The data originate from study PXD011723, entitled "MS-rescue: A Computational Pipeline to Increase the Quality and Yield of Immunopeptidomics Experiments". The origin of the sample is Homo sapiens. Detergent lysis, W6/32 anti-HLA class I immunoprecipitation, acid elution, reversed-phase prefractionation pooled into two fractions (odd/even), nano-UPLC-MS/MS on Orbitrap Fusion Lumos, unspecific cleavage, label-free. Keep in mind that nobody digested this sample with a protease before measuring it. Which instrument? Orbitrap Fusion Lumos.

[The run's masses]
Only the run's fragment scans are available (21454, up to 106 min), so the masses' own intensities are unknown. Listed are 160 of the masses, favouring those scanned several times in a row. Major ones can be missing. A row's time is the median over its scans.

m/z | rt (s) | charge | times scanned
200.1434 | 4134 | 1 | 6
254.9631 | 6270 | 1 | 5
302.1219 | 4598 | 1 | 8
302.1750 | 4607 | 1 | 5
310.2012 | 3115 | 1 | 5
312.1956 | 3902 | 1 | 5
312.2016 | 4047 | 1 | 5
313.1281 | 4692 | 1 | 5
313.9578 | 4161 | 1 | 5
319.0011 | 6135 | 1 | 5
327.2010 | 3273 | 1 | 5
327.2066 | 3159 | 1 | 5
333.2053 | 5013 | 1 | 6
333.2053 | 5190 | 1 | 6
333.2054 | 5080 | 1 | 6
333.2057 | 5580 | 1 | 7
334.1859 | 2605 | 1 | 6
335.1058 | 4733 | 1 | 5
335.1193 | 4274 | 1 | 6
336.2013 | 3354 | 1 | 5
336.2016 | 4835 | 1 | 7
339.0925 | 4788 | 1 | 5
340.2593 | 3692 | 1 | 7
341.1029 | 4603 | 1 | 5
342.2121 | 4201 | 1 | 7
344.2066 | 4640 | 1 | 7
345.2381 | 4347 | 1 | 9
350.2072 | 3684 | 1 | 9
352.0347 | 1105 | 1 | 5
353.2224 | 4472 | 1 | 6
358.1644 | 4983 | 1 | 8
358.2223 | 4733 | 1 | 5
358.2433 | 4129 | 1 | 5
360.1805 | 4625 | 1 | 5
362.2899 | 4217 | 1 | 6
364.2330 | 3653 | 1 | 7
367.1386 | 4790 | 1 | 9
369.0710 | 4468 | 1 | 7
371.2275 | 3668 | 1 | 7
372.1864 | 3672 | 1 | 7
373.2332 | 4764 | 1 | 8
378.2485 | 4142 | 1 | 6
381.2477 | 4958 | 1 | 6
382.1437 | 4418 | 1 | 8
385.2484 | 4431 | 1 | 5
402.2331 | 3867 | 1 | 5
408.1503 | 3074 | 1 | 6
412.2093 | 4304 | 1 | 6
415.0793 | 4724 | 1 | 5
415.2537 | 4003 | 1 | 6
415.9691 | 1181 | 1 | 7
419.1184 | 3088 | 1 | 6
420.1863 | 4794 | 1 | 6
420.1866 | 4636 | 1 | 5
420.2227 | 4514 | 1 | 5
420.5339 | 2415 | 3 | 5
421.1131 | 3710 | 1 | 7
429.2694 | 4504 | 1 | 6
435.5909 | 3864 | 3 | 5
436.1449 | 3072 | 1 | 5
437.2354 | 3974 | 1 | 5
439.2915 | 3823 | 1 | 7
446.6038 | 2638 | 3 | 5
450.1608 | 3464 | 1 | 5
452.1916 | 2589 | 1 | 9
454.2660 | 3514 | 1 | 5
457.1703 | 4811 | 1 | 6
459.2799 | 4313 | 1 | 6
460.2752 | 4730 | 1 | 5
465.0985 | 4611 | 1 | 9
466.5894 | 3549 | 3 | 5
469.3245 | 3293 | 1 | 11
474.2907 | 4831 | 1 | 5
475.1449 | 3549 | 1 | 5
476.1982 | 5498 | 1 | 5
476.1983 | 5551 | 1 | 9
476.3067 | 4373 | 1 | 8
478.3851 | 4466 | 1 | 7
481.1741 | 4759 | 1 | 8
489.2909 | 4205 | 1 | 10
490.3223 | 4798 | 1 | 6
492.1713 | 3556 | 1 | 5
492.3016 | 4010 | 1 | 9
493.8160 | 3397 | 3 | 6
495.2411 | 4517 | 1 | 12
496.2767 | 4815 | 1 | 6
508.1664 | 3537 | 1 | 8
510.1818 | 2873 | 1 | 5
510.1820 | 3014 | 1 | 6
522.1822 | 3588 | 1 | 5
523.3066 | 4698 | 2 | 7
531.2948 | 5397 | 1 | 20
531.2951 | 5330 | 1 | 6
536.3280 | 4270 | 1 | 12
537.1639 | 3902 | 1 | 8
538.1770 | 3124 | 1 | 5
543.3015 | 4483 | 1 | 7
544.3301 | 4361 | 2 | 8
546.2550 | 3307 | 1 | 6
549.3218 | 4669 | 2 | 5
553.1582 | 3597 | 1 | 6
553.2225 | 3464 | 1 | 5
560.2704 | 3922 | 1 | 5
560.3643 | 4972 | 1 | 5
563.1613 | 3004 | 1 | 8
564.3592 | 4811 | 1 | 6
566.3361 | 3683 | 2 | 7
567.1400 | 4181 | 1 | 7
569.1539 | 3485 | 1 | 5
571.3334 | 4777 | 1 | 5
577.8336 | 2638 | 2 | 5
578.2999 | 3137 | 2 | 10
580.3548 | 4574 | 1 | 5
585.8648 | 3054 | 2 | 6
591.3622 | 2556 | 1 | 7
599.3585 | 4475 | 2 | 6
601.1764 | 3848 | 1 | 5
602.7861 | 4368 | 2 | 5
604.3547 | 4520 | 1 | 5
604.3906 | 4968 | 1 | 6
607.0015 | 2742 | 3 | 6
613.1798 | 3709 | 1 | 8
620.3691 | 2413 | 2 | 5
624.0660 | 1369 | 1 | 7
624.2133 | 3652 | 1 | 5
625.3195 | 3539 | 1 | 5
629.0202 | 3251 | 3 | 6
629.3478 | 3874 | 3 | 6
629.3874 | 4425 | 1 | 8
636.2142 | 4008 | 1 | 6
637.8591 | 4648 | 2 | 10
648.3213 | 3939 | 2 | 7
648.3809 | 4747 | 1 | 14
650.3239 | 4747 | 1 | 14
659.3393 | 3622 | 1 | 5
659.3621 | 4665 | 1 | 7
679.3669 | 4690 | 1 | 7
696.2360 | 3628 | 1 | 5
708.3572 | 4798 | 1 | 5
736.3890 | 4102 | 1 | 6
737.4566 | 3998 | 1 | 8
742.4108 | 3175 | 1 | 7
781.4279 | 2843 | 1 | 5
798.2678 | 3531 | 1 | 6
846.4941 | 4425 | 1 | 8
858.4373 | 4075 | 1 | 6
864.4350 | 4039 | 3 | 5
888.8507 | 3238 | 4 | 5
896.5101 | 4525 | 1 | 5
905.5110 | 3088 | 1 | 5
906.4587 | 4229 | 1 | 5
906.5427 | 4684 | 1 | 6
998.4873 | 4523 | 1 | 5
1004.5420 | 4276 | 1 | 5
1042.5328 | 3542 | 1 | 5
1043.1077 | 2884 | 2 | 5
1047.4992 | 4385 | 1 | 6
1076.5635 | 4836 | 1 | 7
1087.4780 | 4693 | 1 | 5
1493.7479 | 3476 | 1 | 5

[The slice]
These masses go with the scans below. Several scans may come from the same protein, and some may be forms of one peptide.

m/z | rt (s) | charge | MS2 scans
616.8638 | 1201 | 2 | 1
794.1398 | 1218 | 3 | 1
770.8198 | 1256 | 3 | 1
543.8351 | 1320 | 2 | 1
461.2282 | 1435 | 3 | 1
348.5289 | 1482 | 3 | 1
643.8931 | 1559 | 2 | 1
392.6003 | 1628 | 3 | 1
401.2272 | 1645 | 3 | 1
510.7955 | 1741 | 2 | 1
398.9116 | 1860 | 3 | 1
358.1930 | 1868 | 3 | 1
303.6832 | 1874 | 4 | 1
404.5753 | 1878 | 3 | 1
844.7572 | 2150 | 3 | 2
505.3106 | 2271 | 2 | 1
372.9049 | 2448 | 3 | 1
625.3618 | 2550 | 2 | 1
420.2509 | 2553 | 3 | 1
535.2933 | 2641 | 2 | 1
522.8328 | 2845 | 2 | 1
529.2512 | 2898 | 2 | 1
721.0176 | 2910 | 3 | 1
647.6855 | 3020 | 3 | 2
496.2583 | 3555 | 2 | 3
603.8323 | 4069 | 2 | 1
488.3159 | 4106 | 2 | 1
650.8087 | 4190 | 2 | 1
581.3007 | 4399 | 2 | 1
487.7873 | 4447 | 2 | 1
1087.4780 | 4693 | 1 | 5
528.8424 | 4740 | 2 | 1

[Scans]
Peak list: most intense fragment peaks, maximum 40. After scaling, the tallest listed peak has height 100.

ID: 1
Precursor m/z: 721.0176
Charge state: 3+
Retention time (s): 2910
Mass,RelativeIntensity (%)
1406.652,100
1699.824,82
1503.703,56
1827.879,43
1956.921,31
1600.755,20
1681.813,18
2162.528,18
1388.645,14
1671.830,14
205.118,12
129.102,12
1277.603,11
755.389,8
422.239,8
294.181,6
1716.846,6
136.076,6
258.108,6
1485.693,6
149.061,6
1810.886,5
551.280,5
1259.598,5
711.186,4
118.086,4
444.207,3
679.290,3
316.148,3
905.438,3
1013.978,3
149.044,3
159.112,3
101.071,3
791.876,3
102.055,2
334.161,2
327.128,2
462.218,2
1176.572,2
Labelled peaks:
118.086,y1 +V
205.118,y2 +S
334.161,y3 +E
462.218,y4 +Q
755.389,y7 +PPV
1277.603,b12
1406.652,b13 +E
1503.703,b14 +P
1600.755,b15 +P
1699.824,b16 +V
1827.879,b17 +Q
1956.921,b18 +E
316.148,y3-H2O
444.207,y4-H2O
1259.598,b12-H2O
1388.645,b13-H2O
1485.693,b14-H2O
791.876,b15-H2O 2+
1681.813,b16-H2O
905.438,b17-H2O 2+
102.055,a1
1671.830,a16
258.108,int(QE)
294.181,int(PPV)
422.239,int(PPVQ)
551.280,int(PPVQE)
101.071,imm Q
136.076,imm Y
Rank 1: ETGAKVERADGYEPPVQESV
Assignment confidence: 90%
Competing matches: none close
Protein: Small ribosomal subunit protein eS1 (RPS3A, P61247)

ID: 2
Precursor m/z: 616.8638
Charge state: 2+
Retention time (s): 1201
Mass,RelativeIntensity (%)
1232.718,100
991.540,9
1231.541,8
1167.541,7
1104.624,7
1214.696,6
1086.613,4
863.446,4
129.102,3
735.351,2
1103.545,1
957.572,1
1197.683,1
Labelled peaks:
735.351,y6
863.446,y7 +K
991.540,y8 +K
1104.624,y9 +L
957.572,b8
1086.613,b9 +E
129.102,y1-H2O
1232.718,precursor
Rank 1: KLKKTETQEK
Assignment confidence: 99%
Competing matches: none close
Protein: Thymosin beta-4 (TMSB4X, P62328) (or a close relative)

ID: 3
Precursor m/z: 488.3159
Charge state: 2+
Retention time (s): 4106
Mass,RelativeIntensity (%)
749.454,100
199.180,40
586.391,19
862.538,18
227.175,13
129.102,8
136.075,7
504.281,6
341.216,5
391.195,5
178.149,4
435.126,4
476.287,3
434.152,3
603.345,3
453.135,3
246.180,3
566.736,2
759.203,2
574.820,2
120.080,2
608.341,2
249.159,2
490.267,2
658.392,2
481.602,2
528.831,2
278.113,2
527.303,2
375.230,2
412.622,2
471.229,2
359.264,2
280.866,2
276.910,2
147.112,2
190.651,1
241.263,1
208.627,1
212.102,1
Labelled peaks:
147.112,y1 +K
246.180,y2 +V
359.264,y3 +L
586.391,y6 +GGL
749.454,y7 +Y
375.230,y7 2+
862.538,y8 +L
227.175,b2 +LL
504.281,b5 +YGG
129.102,y1-H2O
199.180,a2
476.287,a5
278.113,int(YGG)
341.216,int(GGLL)
391.195,int(LYGG)
136.075,imm Y
Rank 1: LLYGGLLVK
Assignment confidence: 98%
Competing matches: none close
Protein: NFX1-type zinc finger-containing protein 1 (ZNFX1, Q9P2E3)

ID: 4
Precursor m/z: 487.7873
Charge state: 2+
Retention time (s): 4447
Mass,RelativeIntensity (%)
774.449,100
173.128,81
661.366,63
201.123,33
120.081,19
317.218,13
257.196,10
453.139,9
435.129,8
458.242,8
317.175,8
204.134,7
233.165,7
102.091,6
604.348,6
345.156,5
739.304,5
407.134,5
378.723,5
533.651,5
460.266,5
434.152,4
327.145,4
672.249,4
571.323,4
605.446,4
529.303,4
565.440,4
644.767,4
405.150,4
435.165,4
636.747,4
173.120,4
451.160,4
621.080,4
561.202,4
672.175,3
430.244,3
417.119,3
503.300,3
Labelled peaks:
204.134,y2 +GK
317.218,y3 +I
503.300,y4 +W
604.348,y5 +T
661.366,y6 +G
774.449,y7 +L
201.123,b2 +SL
378.723,y7-H2O 2+
173.128,a2
327.145,int(GTW-H2O)
345.156,int(GTW)
458.242,int(LGTW)
Rank 1: SLLGTWIGK
Assignment confidence: 99%
Competing matches: none close
Protein: (E3-independent) E2 ubiquitin-conjugating enzyme (UBE2O, Q9C0C9)

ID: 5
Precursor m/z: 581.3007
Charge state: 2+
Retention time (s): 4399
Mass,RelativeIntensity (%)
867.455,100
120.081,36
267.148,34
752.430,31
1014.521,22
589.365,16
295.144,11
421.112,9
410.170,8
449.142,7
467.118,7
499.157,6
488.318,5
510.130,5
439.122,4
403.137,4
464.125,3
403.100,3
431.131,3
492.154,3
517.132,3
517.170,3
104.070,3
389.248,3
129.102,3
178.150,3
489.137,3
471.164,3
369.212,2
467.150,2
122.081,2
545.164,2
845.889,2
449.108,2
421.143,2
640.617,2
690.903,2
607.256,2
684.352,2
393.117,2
Labelled peaks:
867.455,y7
1014.521,y8 +F
295.144,b2 +FF
267.148,a2
120.081,imm F
Rank 1: FFPAIYKEF
Assignment confidence: 25%
Competing matches: FFPFSIQLY - 5%
More than one sequence is compatible with the scan.

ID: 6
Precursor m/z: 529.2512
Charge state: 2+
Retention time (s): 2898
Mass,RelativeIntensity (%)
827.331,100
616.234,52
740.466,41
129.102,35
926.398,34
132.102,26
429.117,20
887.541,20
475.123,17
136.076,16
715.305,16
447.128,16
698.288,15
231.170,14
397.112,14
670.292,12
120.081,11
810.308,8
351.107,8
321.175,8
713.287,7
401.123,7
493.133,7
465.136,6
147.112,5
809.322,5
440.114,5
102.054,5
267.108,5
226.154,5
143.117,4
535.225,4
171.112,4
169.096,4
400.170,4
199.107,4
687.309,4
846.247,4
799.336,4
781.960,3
Labelled peaks:
132.102,y1 +L
231.170,y2 +V
535.225,b5
698.288,b6 +Y
827.331,b7 +E
926.398,b8 +V
809.322,b7-H2O
810.308,b7-NH3
670.292,a6
799.336,a7
713.287,int(PHEGYE)
102.054,imm E
136.076,imm Y
Rank 1: NPHEGYEVL
Assignment confidence: 99%
Competing matches: none close
Protein: C1q-related factor (C1QL1, O75973)

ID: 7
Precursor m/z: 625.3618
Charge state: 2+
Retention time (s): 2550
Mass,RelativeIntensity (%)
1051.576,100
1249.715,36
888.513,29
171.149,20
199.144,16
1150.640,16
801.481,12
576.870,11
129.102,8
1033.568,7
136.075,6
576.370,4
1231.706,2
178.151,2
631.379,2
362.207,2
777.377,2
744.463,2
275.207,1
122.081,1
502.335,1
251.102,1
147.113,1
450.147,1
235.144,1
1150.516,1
Labelled peaks:
147.113,y1 +K
275.207,y2 +K
502.335,y4 +NI
631.379,y5 +E
744.463,y6 +L
801.481,y7 +G
888.513,y8 +S
1051.576,y9 +Y
1150.640,y10 +V
199.144,b2 +VV
362.207,b3 +Y
129.102,y1-H2O
1033.568,y9-H2O
171.149,a2
1249.715,precursor
251.102,int(YS)
136.075,imm Y
Rank 1: VVYSGLENIKK
Assignment confidence: 99%
Competing matches: none close
Protein: NmrA-like family domain-containing protein 1 (NMRAL1, Q9HBL8)

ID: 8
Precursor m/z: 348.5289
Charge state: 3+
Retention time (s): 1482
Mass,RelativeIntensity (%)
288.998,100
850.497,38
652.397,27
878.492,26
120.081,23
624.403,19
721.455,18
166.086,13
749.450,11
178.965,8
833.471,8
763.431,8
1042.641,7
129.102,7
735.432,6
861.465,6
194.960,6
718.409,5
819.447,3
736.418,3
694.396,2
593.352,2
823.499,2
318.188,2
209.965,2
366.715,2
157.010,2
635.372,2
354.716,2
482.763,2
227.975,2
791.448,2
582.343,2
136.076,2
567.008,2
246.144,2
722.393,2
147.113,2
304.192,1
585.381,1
Labelled peaks:
166.086,y1 +F
652.397,b6
749.450,b7 +P
878.492,b8 +E
635.372,b6-NH3
318.188,b6-NH3 2+
366.715,b7-NH3 2+
861.465,b8-NH3
624.403,a6
721.455,a7
850.497,a8
593.352,int(PRKGGP)
120.081,imm F
Rank 1: RPRKGGPEF
Assignment confidence: 90%
Competing matches: none close
Protein: Palmitoyltransferase ZDHHC7 (ZDHHC7, Q9NXF8)

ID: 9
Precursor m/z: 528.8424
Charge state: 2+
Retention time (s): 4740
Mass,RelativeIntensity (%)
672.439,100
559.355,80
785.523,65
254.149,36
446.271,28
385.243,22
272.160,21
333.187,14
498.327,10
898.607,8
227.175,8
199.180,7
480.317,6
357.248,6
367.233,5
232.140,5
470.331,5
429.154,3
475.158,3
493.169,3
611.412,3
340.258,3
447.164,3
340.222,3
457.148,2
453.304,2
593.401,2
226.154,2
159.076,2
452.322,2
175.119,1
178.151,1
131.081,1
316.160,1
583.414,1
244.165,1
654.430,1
Labelled peaks:
175.119,y1 +R
232.140,y2 +G
333.187,y3 +T
446.271,y4 +L
559.355,y5 +I
672.439,y6 +I
785.523,y7 +L
898.607,y8 +I
159.076,b2 +GT
272.160,b3 +I
385.243,b4 +L
498.327,b5 +I
611.412,b6 +I
316.160,y3-NH3
654.430,y6-H2O
254.149,b3-H2O
367.233,b4-H2O
480.317,b5-H2O
593.401,b6-H2O
131.081,a2
244.165,a3
357.248,a4
470.331,a5
583.414,a6
199.180,int(IL-CO)
227.175,int(IL)
340.258,int(ILI)
Rank 1: GTILIILTGR
Assignment confidence: 99%
Competing matches: none close
Protein: Large ribosomal subunit protein eL6 (RPL6, Q02878)

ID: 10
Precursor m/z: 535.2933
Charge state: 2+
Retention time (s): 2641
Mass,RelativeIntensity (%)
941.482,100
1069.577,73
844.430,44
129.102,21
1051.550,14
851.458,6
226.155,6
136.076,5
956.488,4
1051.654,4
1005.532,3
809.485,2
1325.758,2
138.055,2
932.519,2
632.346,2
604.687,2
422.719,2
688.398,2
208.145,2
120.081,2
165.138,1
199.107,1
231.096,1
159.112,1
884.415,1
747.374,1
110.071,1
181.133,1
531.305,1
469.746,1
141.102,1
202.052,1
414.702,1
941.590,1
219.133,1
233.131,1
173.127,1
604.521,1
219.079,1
Labelled peaks:
219.133,y2 +SL
632.346,y5 +RWA
747.374,y6 +D
844.430,y7 +P
422.719,y7 2+
941.482,y8 +P
226.155,b2 +KP
851.458,b7
469.746,b8 2+ +S
208.145,b2-H2O
1069.577,precursor
Rank 1: KPPDRWASL
Assignment confidence: 99%
Competing matches: none close
Protein: Unconventional myosin-VIIb (MYO7B, Q6PIF6)

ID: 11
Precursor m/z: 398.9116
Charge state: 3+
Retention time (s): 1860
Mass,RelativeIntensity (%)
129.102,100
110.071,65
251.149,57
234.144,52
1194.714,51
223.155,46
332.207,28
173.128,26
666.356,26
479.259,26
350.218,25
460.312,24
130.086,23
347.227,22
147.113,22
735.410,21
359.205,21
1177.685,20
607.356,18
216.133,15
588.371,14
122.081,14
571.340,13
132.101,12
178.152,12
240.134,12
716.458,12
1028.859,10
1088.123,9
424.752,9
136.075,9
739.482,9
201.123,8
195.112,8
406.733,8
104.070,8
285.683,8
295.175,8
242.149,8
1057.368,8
Labelled peaks:
147.113,y1 +K
234.144,y2 +S
347.227,y3 +I
460.312,y4 +L
251.149,b2 +HI
735.410,b7
424.752,b8 2+ +L
129.102,y1-H2O
130.086,y1-NH3
216.133,y2-H2O
359.205,b7-H2O 2+
223.155,a2
1194.714,precursor
173.128,int(IS-CO)
201.123,int(IS)
110.071,imm H
Rank 1: HIIEGKGLISK
Assignment confidence: 98%
Competing matches: none close
Protein: Regulator of G-protein signaling 3 (RGS3, P49796)

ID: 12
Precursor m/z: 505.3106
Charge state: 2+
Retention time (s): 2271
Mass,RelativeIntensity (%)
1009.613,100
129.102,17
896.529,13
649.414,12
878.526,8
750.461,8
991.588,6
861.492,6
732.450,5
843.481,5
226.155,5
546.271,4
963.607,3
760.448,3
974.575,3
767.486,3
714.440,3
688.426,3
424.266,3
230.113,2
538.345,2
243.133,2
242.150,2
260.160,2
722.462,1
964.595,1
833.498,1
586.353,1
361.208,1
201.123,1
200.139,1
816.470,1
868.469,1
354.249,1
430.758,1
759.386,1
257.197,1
Labelled peaks:
260.160,y2 +QL
361.208,y3 +T
586.353,y5 +PK
424.266,b4
649.414,b6 +PK
750.461,b7 +T
878.526,b8 +Q
242.150,y2-H2O
243.133,y2-NH3
732.450,b7-H2O
861.492,b8-NH3
430.758,b8-H2O 2+
722.462,a7
1009.613,precursor
Rank 1: GPRLPKTQL
Assignment confidence: 99%
Competing matches: none close
Protein: Unconventional myosin-VIIb (MYO7B, Q6PIF6)

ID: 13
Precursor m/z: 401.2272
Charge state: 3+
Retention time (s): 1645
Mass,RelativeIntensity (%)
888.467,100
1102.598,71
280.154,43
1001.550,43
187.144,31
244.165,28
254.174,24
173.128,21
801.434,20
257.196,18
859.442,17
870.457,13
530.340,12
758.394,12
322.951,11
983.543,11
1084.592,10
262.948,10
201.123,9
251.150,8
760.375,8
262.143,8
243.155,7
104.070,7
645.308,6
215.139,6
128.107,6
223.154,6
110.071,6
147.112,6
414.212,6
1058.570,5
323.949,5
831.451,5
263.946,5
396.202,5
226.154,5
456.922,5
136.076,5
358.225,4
Labelled peaks:
147.112,y1 +K
244.165,y2 +P
801.434,y6
888.467,y7 +S
1001.550,y8 +I
1102.598,y9 +T
201.123,b2 +VT
226.154,y2-H2O
870.457,y7-H2O
983.543,y8-H2O
1084.592,y9-H2O
173.128,a2
187.144,int(TI-CO)
215.139,int(TI)
110.071,imm H
136.076,imm Y
Rank 1: VTISHRYTPK
Assignment confidence: 99%
Competing matches: none close
Protein: Bifunctional methylenetetrahydrofolate dehydrogenase/cyclohydrolase, mitochondrial (MTHFD2, P13995)

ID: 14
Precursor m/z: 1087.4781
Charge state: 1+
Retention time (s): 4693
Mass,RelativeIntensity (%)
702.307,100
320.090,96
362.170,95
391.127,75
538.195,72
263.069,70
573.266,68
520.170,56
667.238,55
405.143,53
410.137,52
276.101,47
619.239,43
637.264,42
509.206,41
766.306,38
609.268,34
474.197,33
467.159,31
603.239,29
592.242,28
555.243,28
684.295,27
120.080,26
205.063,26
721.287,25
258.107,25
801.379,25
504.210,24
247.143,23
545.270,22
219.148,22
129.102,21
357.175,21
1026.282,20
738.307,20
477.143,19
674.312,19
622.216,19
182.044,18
Labelled peaks:
247.143,b2 +VF
362.170,b3 +D
509.206,b4 +M[Oxidation]
637.264,b6 +GA
766.306,b7 +E
573.266,b6-CH4SO
702.307,b7-CH4SO
801.379,b8-CH4SO
219.148,a2
609.268,a6
738.307,a7
120.080,imm F
Rank 1: VFDM[Oxidation]GAEVGF
Assignment confidence: 99%
Competing matches: none close
Protein: Ornithine decarboxylase (ODC1, P11926)

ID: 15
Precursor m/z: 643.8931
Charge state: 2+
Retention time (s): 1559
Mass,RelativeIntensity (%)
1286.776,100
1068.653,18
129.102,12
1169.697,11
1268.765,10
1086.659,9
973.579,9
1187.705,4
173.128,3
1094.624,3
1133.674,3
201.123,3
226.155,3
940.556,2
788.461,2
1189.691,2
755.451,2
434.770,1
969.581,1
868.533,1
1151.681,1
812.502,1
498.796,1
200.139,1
Labelled peaks:
788.461,y7
973.579,y9 +GK
1086.659,y10 +I
201.123,b2 +SL
812.502,b8
940.556,b9 +Q
1068.653,b10 +K
1169.697,b11 +T
1151.681,b11-H2O
173.128,a2
1286.776,precursor
Rank 1: SLIGKKGQQKTV
Assignment confidence: 99%
Competing matches: none close
Protein: Histone H2A.Z (H2AZ1, P0C0S5)

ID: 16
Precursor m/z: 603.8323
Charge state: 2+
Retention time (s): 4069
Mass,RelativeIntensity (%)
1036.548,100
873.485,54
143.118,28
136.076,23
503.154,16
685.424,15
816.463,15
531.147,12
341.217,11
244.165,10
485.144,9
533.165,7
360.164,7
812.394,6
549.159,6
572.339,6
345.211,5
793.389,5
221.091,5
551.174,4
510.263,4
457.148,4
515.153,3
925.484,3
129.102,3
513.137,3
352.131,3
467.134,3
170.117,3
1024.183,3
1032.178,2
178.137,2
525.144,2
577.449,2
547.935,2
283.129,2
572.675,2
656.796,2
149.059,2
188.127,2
Labelled peaks:
244.165,y2 +PK
345.211,y3 +T
572.339,y5 +NL
685.424,y6 +L
816.463,y7 +M
873.485,y8 +G
1036.548,y9 +Y
129.102,y1-H2O
510.263,y9-NH3 2+
143.118,a2
221.091,int(YG)
341.217,int(LNL)
352.131,int(YGM)
136.076,imm Y
Rank 1: AVYGMLNLTPK
Assignment confidence: 99%
Competing matches: none close
Protein: Asparagine--tRNA ligase, cytoplasmic (NARS1, O43776)

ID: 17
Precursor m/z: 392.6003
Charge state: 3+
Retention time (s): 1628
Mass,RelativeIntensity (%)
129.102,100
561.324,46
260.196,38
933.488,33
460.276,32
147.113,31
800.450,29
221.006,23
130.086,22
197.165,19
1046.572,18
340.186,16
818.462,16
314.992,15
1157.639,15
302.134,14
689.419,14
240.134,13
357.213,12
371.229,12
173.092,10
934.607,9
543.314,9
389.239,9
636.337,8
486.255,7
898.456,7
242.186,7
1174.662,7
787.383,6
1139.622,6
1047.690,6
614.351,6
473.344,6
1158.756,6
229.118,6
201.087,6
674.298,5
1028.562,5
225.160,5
Labelled peaks:
147.113,y1 +K
473.344,y4 +VVK
934.607,y8
1047.690,y9 +L
242.186,b2 +KL
129.102,y1-H2O
130.086,y1-NH3
225.160,b2-NH3
Rank 1: KLYAVKVVKK
Assignment confidence: 90%
Competing matches: none close
Protein: Serine/threonine-protein kinase greatwall (MASTL, Q96GX5)
Apparently also in the isolation window: KIDEKTAELK (3+), giving y2 260.196, b3 357.213, y3 389.239, y4 460.276, b4 486.255, y5 561.324, b5 614.351, y6 689.419, y7 818.462, y8 933.488, b9 1028.562, y9 1046.572

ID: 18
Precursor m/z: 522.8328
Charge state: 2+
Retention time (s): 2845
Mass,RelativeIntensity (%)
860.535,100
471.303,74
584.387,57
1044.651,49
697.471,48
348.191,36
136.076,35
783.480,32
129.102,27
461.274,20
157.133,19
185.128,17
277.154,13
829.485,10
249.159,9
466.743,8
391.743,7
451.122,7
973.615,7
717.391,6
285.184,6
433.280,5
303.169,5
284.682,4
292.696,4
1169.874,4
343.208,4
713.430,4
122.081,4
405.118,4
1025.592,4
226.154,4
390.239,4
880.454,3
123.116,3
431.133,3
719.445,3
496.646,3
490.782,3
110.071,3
Labelled peaks:
471.303,y4
584.387,y5 +L
292.696,y5 2+
697.471,y6 +L
860.535,y7 +Y
973.615,y8 +L
185.128,b2 +AL
348.191,b3 +Y
461.274,b4 +L
129.102,y1-H2O
157.133,a2
433.280,a4
1044.651,precursor
249.159,int(LY-CO)
277.154,int(LY)
390.239,int(LYL)
136.076,imm Y
Rank 1: ALYLLPARK
Assignment confidence: 99%
Competing matches: none close
Protein: Delta(14)-sterol reductase TM7SF2 (TM7SF2, O76062)

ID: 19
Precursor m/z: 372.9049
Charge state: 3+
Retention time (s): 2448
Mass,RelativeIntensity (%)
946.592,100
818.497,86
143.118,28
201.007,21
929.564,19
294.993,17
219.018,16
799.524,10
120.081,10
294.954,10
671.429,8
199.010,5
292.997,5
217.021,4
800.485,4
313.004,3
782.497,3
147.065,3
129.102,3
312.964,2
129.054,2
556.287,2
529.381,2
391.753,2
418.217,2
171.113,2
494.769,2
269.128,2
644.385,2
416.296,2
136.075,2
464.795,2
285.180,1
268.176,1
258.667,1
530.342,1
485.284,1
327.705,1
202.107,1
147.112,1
Labelled peaks:
147.112,y1 +K
416.296,y3 +IR
529.381,y4 +I
799.524,y6 +NR
946.592,y7 +F
530.342,y8 2+ +L
171.113,b2 +GL
129.102,y1-H2O
782.497,y6-NH3
391.753,y6-NH3 2+
929.564,y7-NH3
143.118,a2
418.217,int(FNR)
120.081,imm F
Rank 1: GLFNRIIRK
Assignment confidence: 99%
Competing matches: none close
Protein: RNA cytidine acetyltransferase (NAT10, Q9H0A0)

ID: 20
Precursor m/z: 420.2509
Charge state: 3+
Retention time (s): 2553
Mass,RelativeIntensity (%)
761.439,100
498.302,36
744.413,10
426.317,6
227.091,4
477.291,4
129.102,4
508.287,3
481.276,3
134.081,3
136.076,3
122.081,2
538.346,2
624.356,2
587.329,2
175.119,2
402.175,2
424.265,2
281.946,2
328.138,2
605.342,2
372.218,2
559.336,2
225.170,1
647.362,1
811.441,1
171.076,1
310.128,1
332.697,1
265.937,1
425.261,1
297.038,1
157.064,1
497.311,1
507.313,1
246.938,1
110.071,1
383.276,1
Labelled peaks:
175.119,y1 +R
508.287,y4 +GIY
332.697,y5 2+ +R
761.439,y6 +P
383.276,b3 +RIL
498.302,b4 +D
647.362,y5-NH3
744.413,y6-NH3
481.276,b4-NH3
424.265,int(PRGI)
587.329,int(PRGIY)
136.076,imm Y
Rank 1: RILDPRGIYR
Assignment confidence: 95%
Competing matches: none close
Protein: T-cell surface glycoprotein CD3 delta chain (CD3D, P04234)

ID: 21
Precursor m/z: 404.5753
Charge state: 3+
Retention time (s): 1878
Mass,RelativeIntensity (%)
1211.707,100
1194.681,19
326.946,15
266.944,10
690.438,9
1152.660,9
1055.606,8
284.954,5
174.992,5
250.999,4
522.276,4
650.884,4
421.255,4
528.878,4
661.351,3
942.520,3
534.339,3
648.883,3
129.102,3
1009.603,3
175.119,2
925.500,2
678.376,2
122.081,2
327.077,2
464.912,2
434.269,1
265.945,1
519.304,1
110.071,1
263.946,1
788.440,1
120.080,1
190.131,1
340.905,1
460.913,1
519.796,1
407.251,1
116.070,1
Labelled peaks:
175.119,y1 +R
421.255,y3 +VF
534.339,y4 +I
690.438,y5 +R
942.520,y7 +HD
1055.606,y8 +L
407.251,b3 +RLH
522.276,b4 +D
678.376,b5 +R
519.304,b8 2+ +IVF
788.440,y6-NH3
925.500,y7-NH3
519.796,y8-NH3 2+
661.351,b5-NH3
1211.707,precursor
110.071,imm H
120.080,imm F
Rank 1: RLHDRIVFR
Assignment confidence: 99%
Competing matches: none close
Protein: Pyridoxine-5'-phosphate oxidase (PNPO, Q9NVS9)

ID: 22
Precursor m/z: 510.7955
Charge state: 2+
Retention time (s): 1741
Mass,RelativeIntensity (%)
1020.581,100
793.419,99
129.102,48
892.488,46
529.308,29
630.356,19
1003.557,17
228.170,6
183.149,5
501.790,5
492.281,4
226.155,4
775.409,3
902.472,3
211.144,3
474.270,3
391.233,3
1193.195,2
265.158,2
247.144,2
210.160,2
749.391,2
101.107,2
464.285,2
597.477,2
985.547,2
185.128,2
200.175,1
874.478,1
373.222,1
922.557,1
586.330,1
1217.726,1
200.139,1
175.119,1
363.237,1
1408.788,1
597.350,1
Labelled peaks:
175.119,y1 +R
529.308,y5
265.158,y5 2+
630.356,y6 +T
793.419,y7 +Y
892.488,y8 +V
228.170,b2 +KV
391.233,b3 +Y
492.281,b4 +T
775.409,y7-H2O
874.478,y8-H2O
210.160,b2-H2O
211.144,b2-NH3
373.222,b3-H2O
474.270,b4-H2O
101.107,a1
200.175,a2
363.237,a3
464.285,a4
501.790,precursor-H2O 2+
1020.581,precursor
Rank 1: KVYTPVASR
Assignment confidence: 99%
Competing matches: none close
Protein: E3 ubiquitin-protein ligase RAD18 (RAD18, Q9NS91)

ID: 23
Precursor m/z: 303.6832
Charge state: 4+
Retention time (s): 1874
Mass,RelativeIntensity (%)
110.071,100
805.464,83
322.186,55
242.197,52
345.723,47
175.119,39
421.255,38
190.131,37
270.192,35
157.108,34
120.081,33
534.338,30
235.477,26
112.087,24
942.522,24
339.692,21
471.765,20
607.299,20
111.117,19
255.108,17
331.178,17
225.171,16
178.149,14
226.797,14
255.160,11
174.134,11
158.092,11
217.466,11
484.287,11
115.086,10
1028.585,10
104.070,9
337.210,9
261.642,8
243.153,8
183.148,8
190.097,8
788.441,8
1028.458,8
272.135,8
Same neutral mass as scan 21, at another charge and at about the same time. Recurring here: that scan's y1, y3, y4 and y7.
Labelled peaks:
175.119,y1 +R
322.186,y2 +F
421.255,y3 +V
534.338,y4 +I
345.723,y5 2+ +R
805.464,y6 +D
942.522,y7 +H
471.765,y7 2+
270.192,b2 +RL
261.642,b4 2+ +HD
339.692,b5 2+ +R
226.797,b5 3+
157.108,y1-H2O
158.092,y1-NH3
337.210,y5-NH3 2+
788.441,y6-NH3
331.178,b5-NH3 2+
242.197,a2
272.135,int(DR)
484.287,int(DRIV)
110.071,imm H
112.087,imm R-NH3
120.081,imm F
Rank 1: RLHDRIVFR
Assignment confidence: 99%
Competing matches: none close
Protein: Pyridoxine-5'-phosphate oxidase (PNPO, Q9NVS9)

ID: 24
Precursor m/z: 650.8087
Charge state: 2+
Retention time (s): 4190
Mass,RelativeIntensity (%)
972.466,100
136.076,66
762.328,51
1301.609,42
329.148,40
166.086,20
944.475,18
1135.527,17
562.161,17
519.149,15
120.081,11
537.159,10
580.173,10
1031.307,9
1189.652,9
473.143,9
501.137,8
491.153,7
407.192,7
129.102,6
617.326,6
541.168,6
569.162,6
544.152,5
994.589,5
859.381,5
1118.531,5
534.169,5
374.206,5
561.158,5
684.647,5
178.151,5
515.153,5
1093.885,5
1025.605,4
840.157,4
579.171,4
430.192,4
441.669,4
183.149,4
Labelled peaks:
166.086,y1 +F
329.148,y2 +Y
407.192,b3 +KYD
762.328,b6 +PEE
859.381,b7 +P
430.192,b7 2+
972.466,b8 +I
1135.527,b9 +Y
944.475,a8
374.206,int(PIY)
120.081,imm F
136.076,imm Y
Rank 1: KYDPEEPIYF
Assignment confidence: 99%
Competing matches: none close
Protein: Glycoprotein-N-acetylgalactosamine 3-beta-galactosyltransferase 1 (C1GALT1, Q9NS00)

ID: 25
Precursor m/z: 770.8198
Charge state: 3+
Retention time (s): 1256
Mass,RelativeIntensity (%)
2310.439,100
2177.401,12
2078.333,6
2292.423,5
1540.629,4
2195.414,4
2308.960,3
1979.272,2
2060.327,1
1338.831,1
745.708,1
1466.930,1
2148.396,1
Labelled peaks:
1338.831,b13
1466.930,b14 +K
1979.272,b19
2078.333,b20 +V
2177.401,b21 +V
2060.327,b20-H2O
2310.439,precursor
Rank 1: AVGKNKRLTKGGKKGAKKKVVD
Assignment confidence: 60%
Competing matches: none close
Protein: Small ribosomal subunit protein eS1 (RPS3A, P61247), if the peptide is right

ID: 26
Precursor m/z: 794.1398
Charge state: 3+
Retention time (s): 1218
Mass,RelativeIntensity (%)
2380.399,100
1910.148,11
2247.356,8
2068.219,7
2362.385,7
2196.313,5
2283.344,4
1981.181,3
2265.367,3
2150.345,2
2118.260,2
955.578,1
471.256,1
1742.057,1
Labelled peaks:
1742.057,y16
1910.148,y18 +PA
955.578,y18 2+
1981.181,y19 +A
2068.219,y20 +S
2196.313,y21 +K
2283.344,y22 +S
471.256,b5
2247.356,b22
2380.399,precursor
Rank 1: PSKSAPAPKKGSKKAVTKAQKKD
Assignment confidence: 90%
Competing matches: none close
Protein: Histone H2B type 1-N (H2BC15, Q99877) (or a close relative)

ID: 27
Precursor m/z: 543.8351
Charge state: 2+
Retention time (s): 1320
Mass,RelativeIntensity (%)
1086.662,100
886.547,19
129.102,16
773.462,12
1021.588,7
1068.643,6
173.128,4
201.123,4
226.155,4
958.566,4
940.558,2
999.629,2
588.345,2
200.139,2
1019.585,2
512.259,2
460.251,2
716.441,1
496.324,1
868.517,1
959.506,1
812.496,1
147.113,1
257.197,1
Relative to scan 15, this peptide measures about 200.12 Da lighter. Recurring here: scan 15's b2, b8 and b9. Shifted by that mass: that scan's y7 to 588.345 (y5 here), y9 to 773.462 (y7 here), y10 to 886.547 (y8 here).
Labelled peaks:
147.113,y1 +K
460.251,y4 +GQQ
588.345,y5 +K
716.441,y6 +K
773.462,y7 +G
886.547,y8 +I
999.629,y9 +L
201.123,b2 +SL
812.496,b8
940.558,b9 +Q
129.102,y1-H2O
173.128,a2
1086.662,precursor
Rank 1: SLIGKKGQQK
Assignment confidence: 99%
Competing matches: none close
Protein: Histone H2A.Z (H2AZ1, P0C0S5) (or a close relative)

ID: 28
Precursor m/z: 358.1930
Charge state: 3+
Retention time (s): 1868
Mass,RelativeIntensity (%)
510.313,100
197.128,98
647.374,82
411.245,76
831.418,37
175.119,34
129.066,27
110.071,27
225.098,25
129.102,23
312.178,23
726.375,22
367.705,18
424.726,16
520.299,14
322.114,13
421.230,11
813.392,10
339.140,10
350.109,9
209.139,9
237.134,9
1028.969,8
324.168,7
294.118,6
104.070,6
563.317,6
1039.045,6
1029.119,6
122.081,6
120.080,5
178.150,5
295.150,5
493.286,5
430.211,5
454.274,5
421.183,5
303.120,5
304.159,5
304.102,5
Labelled peaks:
175.119,y1 +R
312.178,y2 +H
411.245,y3 +V
510.313,y4 +V
647.374,y5 +H
367.705,y6 2+ +S
424.726,y7 2+ +N
295.150,y2-NH3
493.286,y4-NH3
831.418,y7-NH3
197.128,a2
209.139,int(HV-CO)
225.098,int(SH)
237.134,int(HV)
324.168,int(SHV)
339.140,int(NSH)
110.071,imm H
Rank 1: [Gln->pyro-Glu]-QINSHVVHR
Assignment confidence: 99%
Competing matches: none close
Protein: Malignant fibrous histiocytoma-amplified sequence 1 (MFHAS1, Q9Y4C4)

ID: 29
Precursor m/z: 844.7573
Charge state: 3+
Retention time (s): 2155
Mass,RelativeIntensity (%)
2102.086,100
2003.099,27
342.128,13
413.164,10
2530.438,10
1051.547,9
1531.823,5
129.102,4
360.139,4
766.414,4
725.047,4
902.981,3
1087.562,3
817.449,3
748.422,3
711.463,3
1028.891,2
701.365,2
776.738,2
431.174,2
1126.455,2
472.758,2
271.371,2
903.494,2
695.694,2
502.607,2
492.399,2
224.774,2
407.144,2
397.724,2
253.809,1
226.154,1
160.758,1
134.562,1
Labelled peaks: none made
Rank 1: unidentified

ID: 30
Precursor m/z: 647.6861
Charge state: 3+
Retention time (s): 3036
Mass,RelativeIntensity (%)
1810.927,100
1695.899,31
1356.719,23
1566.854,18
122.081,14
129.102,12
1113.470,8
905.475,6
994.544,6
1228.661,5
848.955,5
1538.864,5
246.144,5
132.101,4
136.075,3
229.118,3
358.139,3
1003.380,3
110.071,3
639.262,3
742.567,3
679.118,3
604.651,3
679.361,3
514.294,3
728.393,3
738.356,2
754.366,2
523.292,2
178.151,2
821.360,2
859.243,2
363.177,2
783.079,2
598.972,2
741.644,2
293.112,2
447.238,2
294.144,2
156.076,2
Labelled peaks:
132.101,y1 +L
246.144,y2 +N
129.102,b2 2+ +KK
994.544,b7
1228.661,b9 +PH
1356.719,b10 +Q
1566.854,b12 +PI
1695.899,b13 +E
905.475,b14 2+ +N
229.118,y2-NH3
1538.864,a12
363.177,int(PHQ)
110.071,imm H
136.075,imm Y
Rank 1: KKKYPYWPHQPIENL
Assignment confidence: 98%
Competing matches: none close
Protein: ATP synthase peripheral stalk subunit d, mitochondrial (ATP5PD, O75947)

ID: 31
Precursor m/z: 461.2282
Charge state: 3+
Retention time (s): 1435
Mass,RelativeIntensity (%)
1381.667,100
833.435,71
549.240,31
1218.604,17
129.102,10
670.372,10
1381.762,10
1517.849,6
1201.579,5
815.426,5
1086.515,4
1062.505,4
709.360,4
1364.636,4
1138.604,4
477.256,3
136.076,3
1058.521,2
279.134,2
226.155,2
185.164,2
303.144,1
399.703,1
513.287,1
Labelled peaks:
279.134,y2 +PY
833.435,y6
1062.505,y8 +ND
1218.604,y9 +R
549.240,b4
1201.579,y9-NH3
303.144,b2-NH3
1086.515,b8-NH3
1381.667,precursor
136.076,imm Y
Rank 1: YRNDQRNRPY
Assignment confidence: 90%
Competing matches: none close
Protein: TATA-binding protein-associated factor 2N (TAF15, Q92804)

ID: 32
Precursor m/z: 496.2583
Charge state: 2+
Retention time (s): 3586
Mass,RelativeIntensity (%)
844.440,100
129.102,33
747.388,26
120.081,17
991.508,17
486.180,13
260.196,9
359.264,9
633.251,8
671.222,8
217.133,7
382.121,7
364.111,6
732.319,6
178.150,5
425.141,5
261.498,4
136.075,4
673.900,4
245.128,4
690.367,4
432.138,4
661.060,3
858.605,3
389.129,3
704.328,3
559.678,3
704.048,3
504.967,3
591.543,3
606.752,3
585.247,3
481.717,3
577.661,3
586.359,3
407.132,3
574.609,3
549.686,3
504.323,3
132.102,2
Labelled peaks:
132.102,y1 +L
260.196,y2 +K
359.264,y3 +V
690.367,y6 +SED
747.388,y7 +G
844.440,y8 +P
245.128,b2 +FP
633.251,b6
732.319,b7 +V
217.133,a2
704.328,a7
991.508,precursor
389.129,int(GSED)
486.180,int(PGSED)
585.247,int(PGSEDV)
120.081,imm F
Rank 1: FPGSEDVKL
Assignment confidence: 99%
Competing matches: none close
Protein: Ornithine decarboxylase (ODC1, P11926)

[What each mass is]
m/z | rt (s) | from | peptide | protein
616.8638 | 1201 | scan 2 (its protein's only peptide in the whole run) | KLKKTETQEK | TMSB4X (or a close relative) (rests on one peptide)
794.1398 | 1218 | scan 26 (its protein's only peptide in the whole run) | PSKSAPAPKKGSKKAVTKAQKKD | H2BC15 (or a close relative) (rests on one peptide)
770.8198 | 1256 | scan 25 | AVGKNKRLTKGGKKGAKKKVVD (uncertain) | RPS3A, if the peptide is right
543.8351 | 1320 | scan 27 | SLIGKKGQQK | H2AZ1 (or a close relative)
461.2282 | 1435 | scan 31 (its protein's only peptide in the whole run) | YRNDQRNRPY | TAF15 (rests on one peptide)
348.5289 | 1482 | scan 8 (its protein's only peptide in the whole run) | RPRKGGPEF | ZDHHC7 (rests on one peptide)
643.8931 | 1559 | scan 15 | SLIGKKGQQKTV | H2AZ1
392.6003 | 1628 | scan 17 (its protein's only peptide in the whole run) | KLYAVKVVKK | MASTL (rests on one peptide)
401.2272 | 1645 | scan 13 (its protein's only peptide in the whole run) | VTISHRYTPK | MTHFD2 (rests on one peptide)
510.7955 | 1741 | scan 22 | KVYTPVASR | RAD18
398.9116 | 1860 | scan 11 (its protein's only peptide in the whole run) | HIIEGKGLISK | RGS3 (rests on one peptide)
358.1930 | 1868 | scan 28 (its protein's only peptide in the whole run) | [Gln->pyro-Glu]-QINSHVVHR | MFHAS1 (rests on one peptide)
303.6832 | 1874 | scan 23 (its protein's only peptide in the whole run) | RLHDRIVFR | PNPO (rests on one peptide)
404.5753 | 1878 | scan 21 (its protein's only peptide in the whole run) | RLHDRIVFR | PNPO (rests on one peptide)
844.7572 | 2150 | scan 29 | no label | -
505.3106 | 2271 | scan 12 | GPRLPKTQL | MYO7B
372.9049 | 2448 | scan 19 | GLFNRIIRK | NAT10
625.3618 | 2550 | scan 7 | VVYSGLENIKK | NMRAL1
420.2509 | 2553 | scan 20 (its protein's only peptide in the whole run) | RILDPRGIYR | CD3D (rests on one peptide)
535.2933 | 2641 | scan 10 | KPPDRWASL | MYO7B
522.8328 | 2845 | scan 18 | ALYLLPARK | TM7SF2
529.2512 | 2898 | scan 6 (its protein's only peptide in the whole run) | NPHEGYEVL | C1QL1 (rests on one peptide)
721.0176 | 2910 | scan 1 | ETGAKVERADGYEPPVQESV | RPS3A
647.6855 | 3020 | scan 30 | KKKYPYWPHQPIENL | ATP5PD
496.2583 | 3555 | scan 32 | FPGSEDVKL | ODC1
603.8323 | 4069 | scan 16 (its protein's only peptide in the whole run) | AVYGMLNLTPK | NARS1 (rests on one peptide)
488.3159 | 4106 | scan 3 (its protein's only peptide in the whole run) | LLYGGLLVK | ZNFX1 (rests on one peptide)
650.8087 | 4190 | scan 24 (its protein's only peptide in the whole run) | KYDPEEPIYF | C1GALT1 (rests on one peptide)
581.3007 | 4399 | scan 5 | FFPAIYKEF (only a guess) | -
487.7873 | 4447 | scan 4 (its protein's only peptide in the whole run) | SLLGTWIGK | UBE2O (rests on one peptide)
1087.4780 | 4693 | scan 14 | VFDM[Oxidation]GAEVGF | ODC1
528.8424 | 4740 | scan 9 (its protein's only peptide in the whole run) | GTILIILTGR | RPL6 (rests on one peptide)

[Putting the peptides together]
- Scans 10 and 12: 2 peptides of Unconventional myosin-VIIb (MYO7B, Q6PIF6). These scans cover residues 1364-1372 and 1419-1427 of its 2116 residues.
- Scans 14 and 32: 2 peptides of Ornithine decarboxylase (ODC1, P11926). These scans cover residues 218-227 and 238-246 of its 461 residues.
- Scans 15 and 27: 2 peptides of Histone H2A.Z (H2AZ1, P0C0S5). These scans cover residues 117-128 of its 128 residues. 1 of the peptides could also come from a close relative.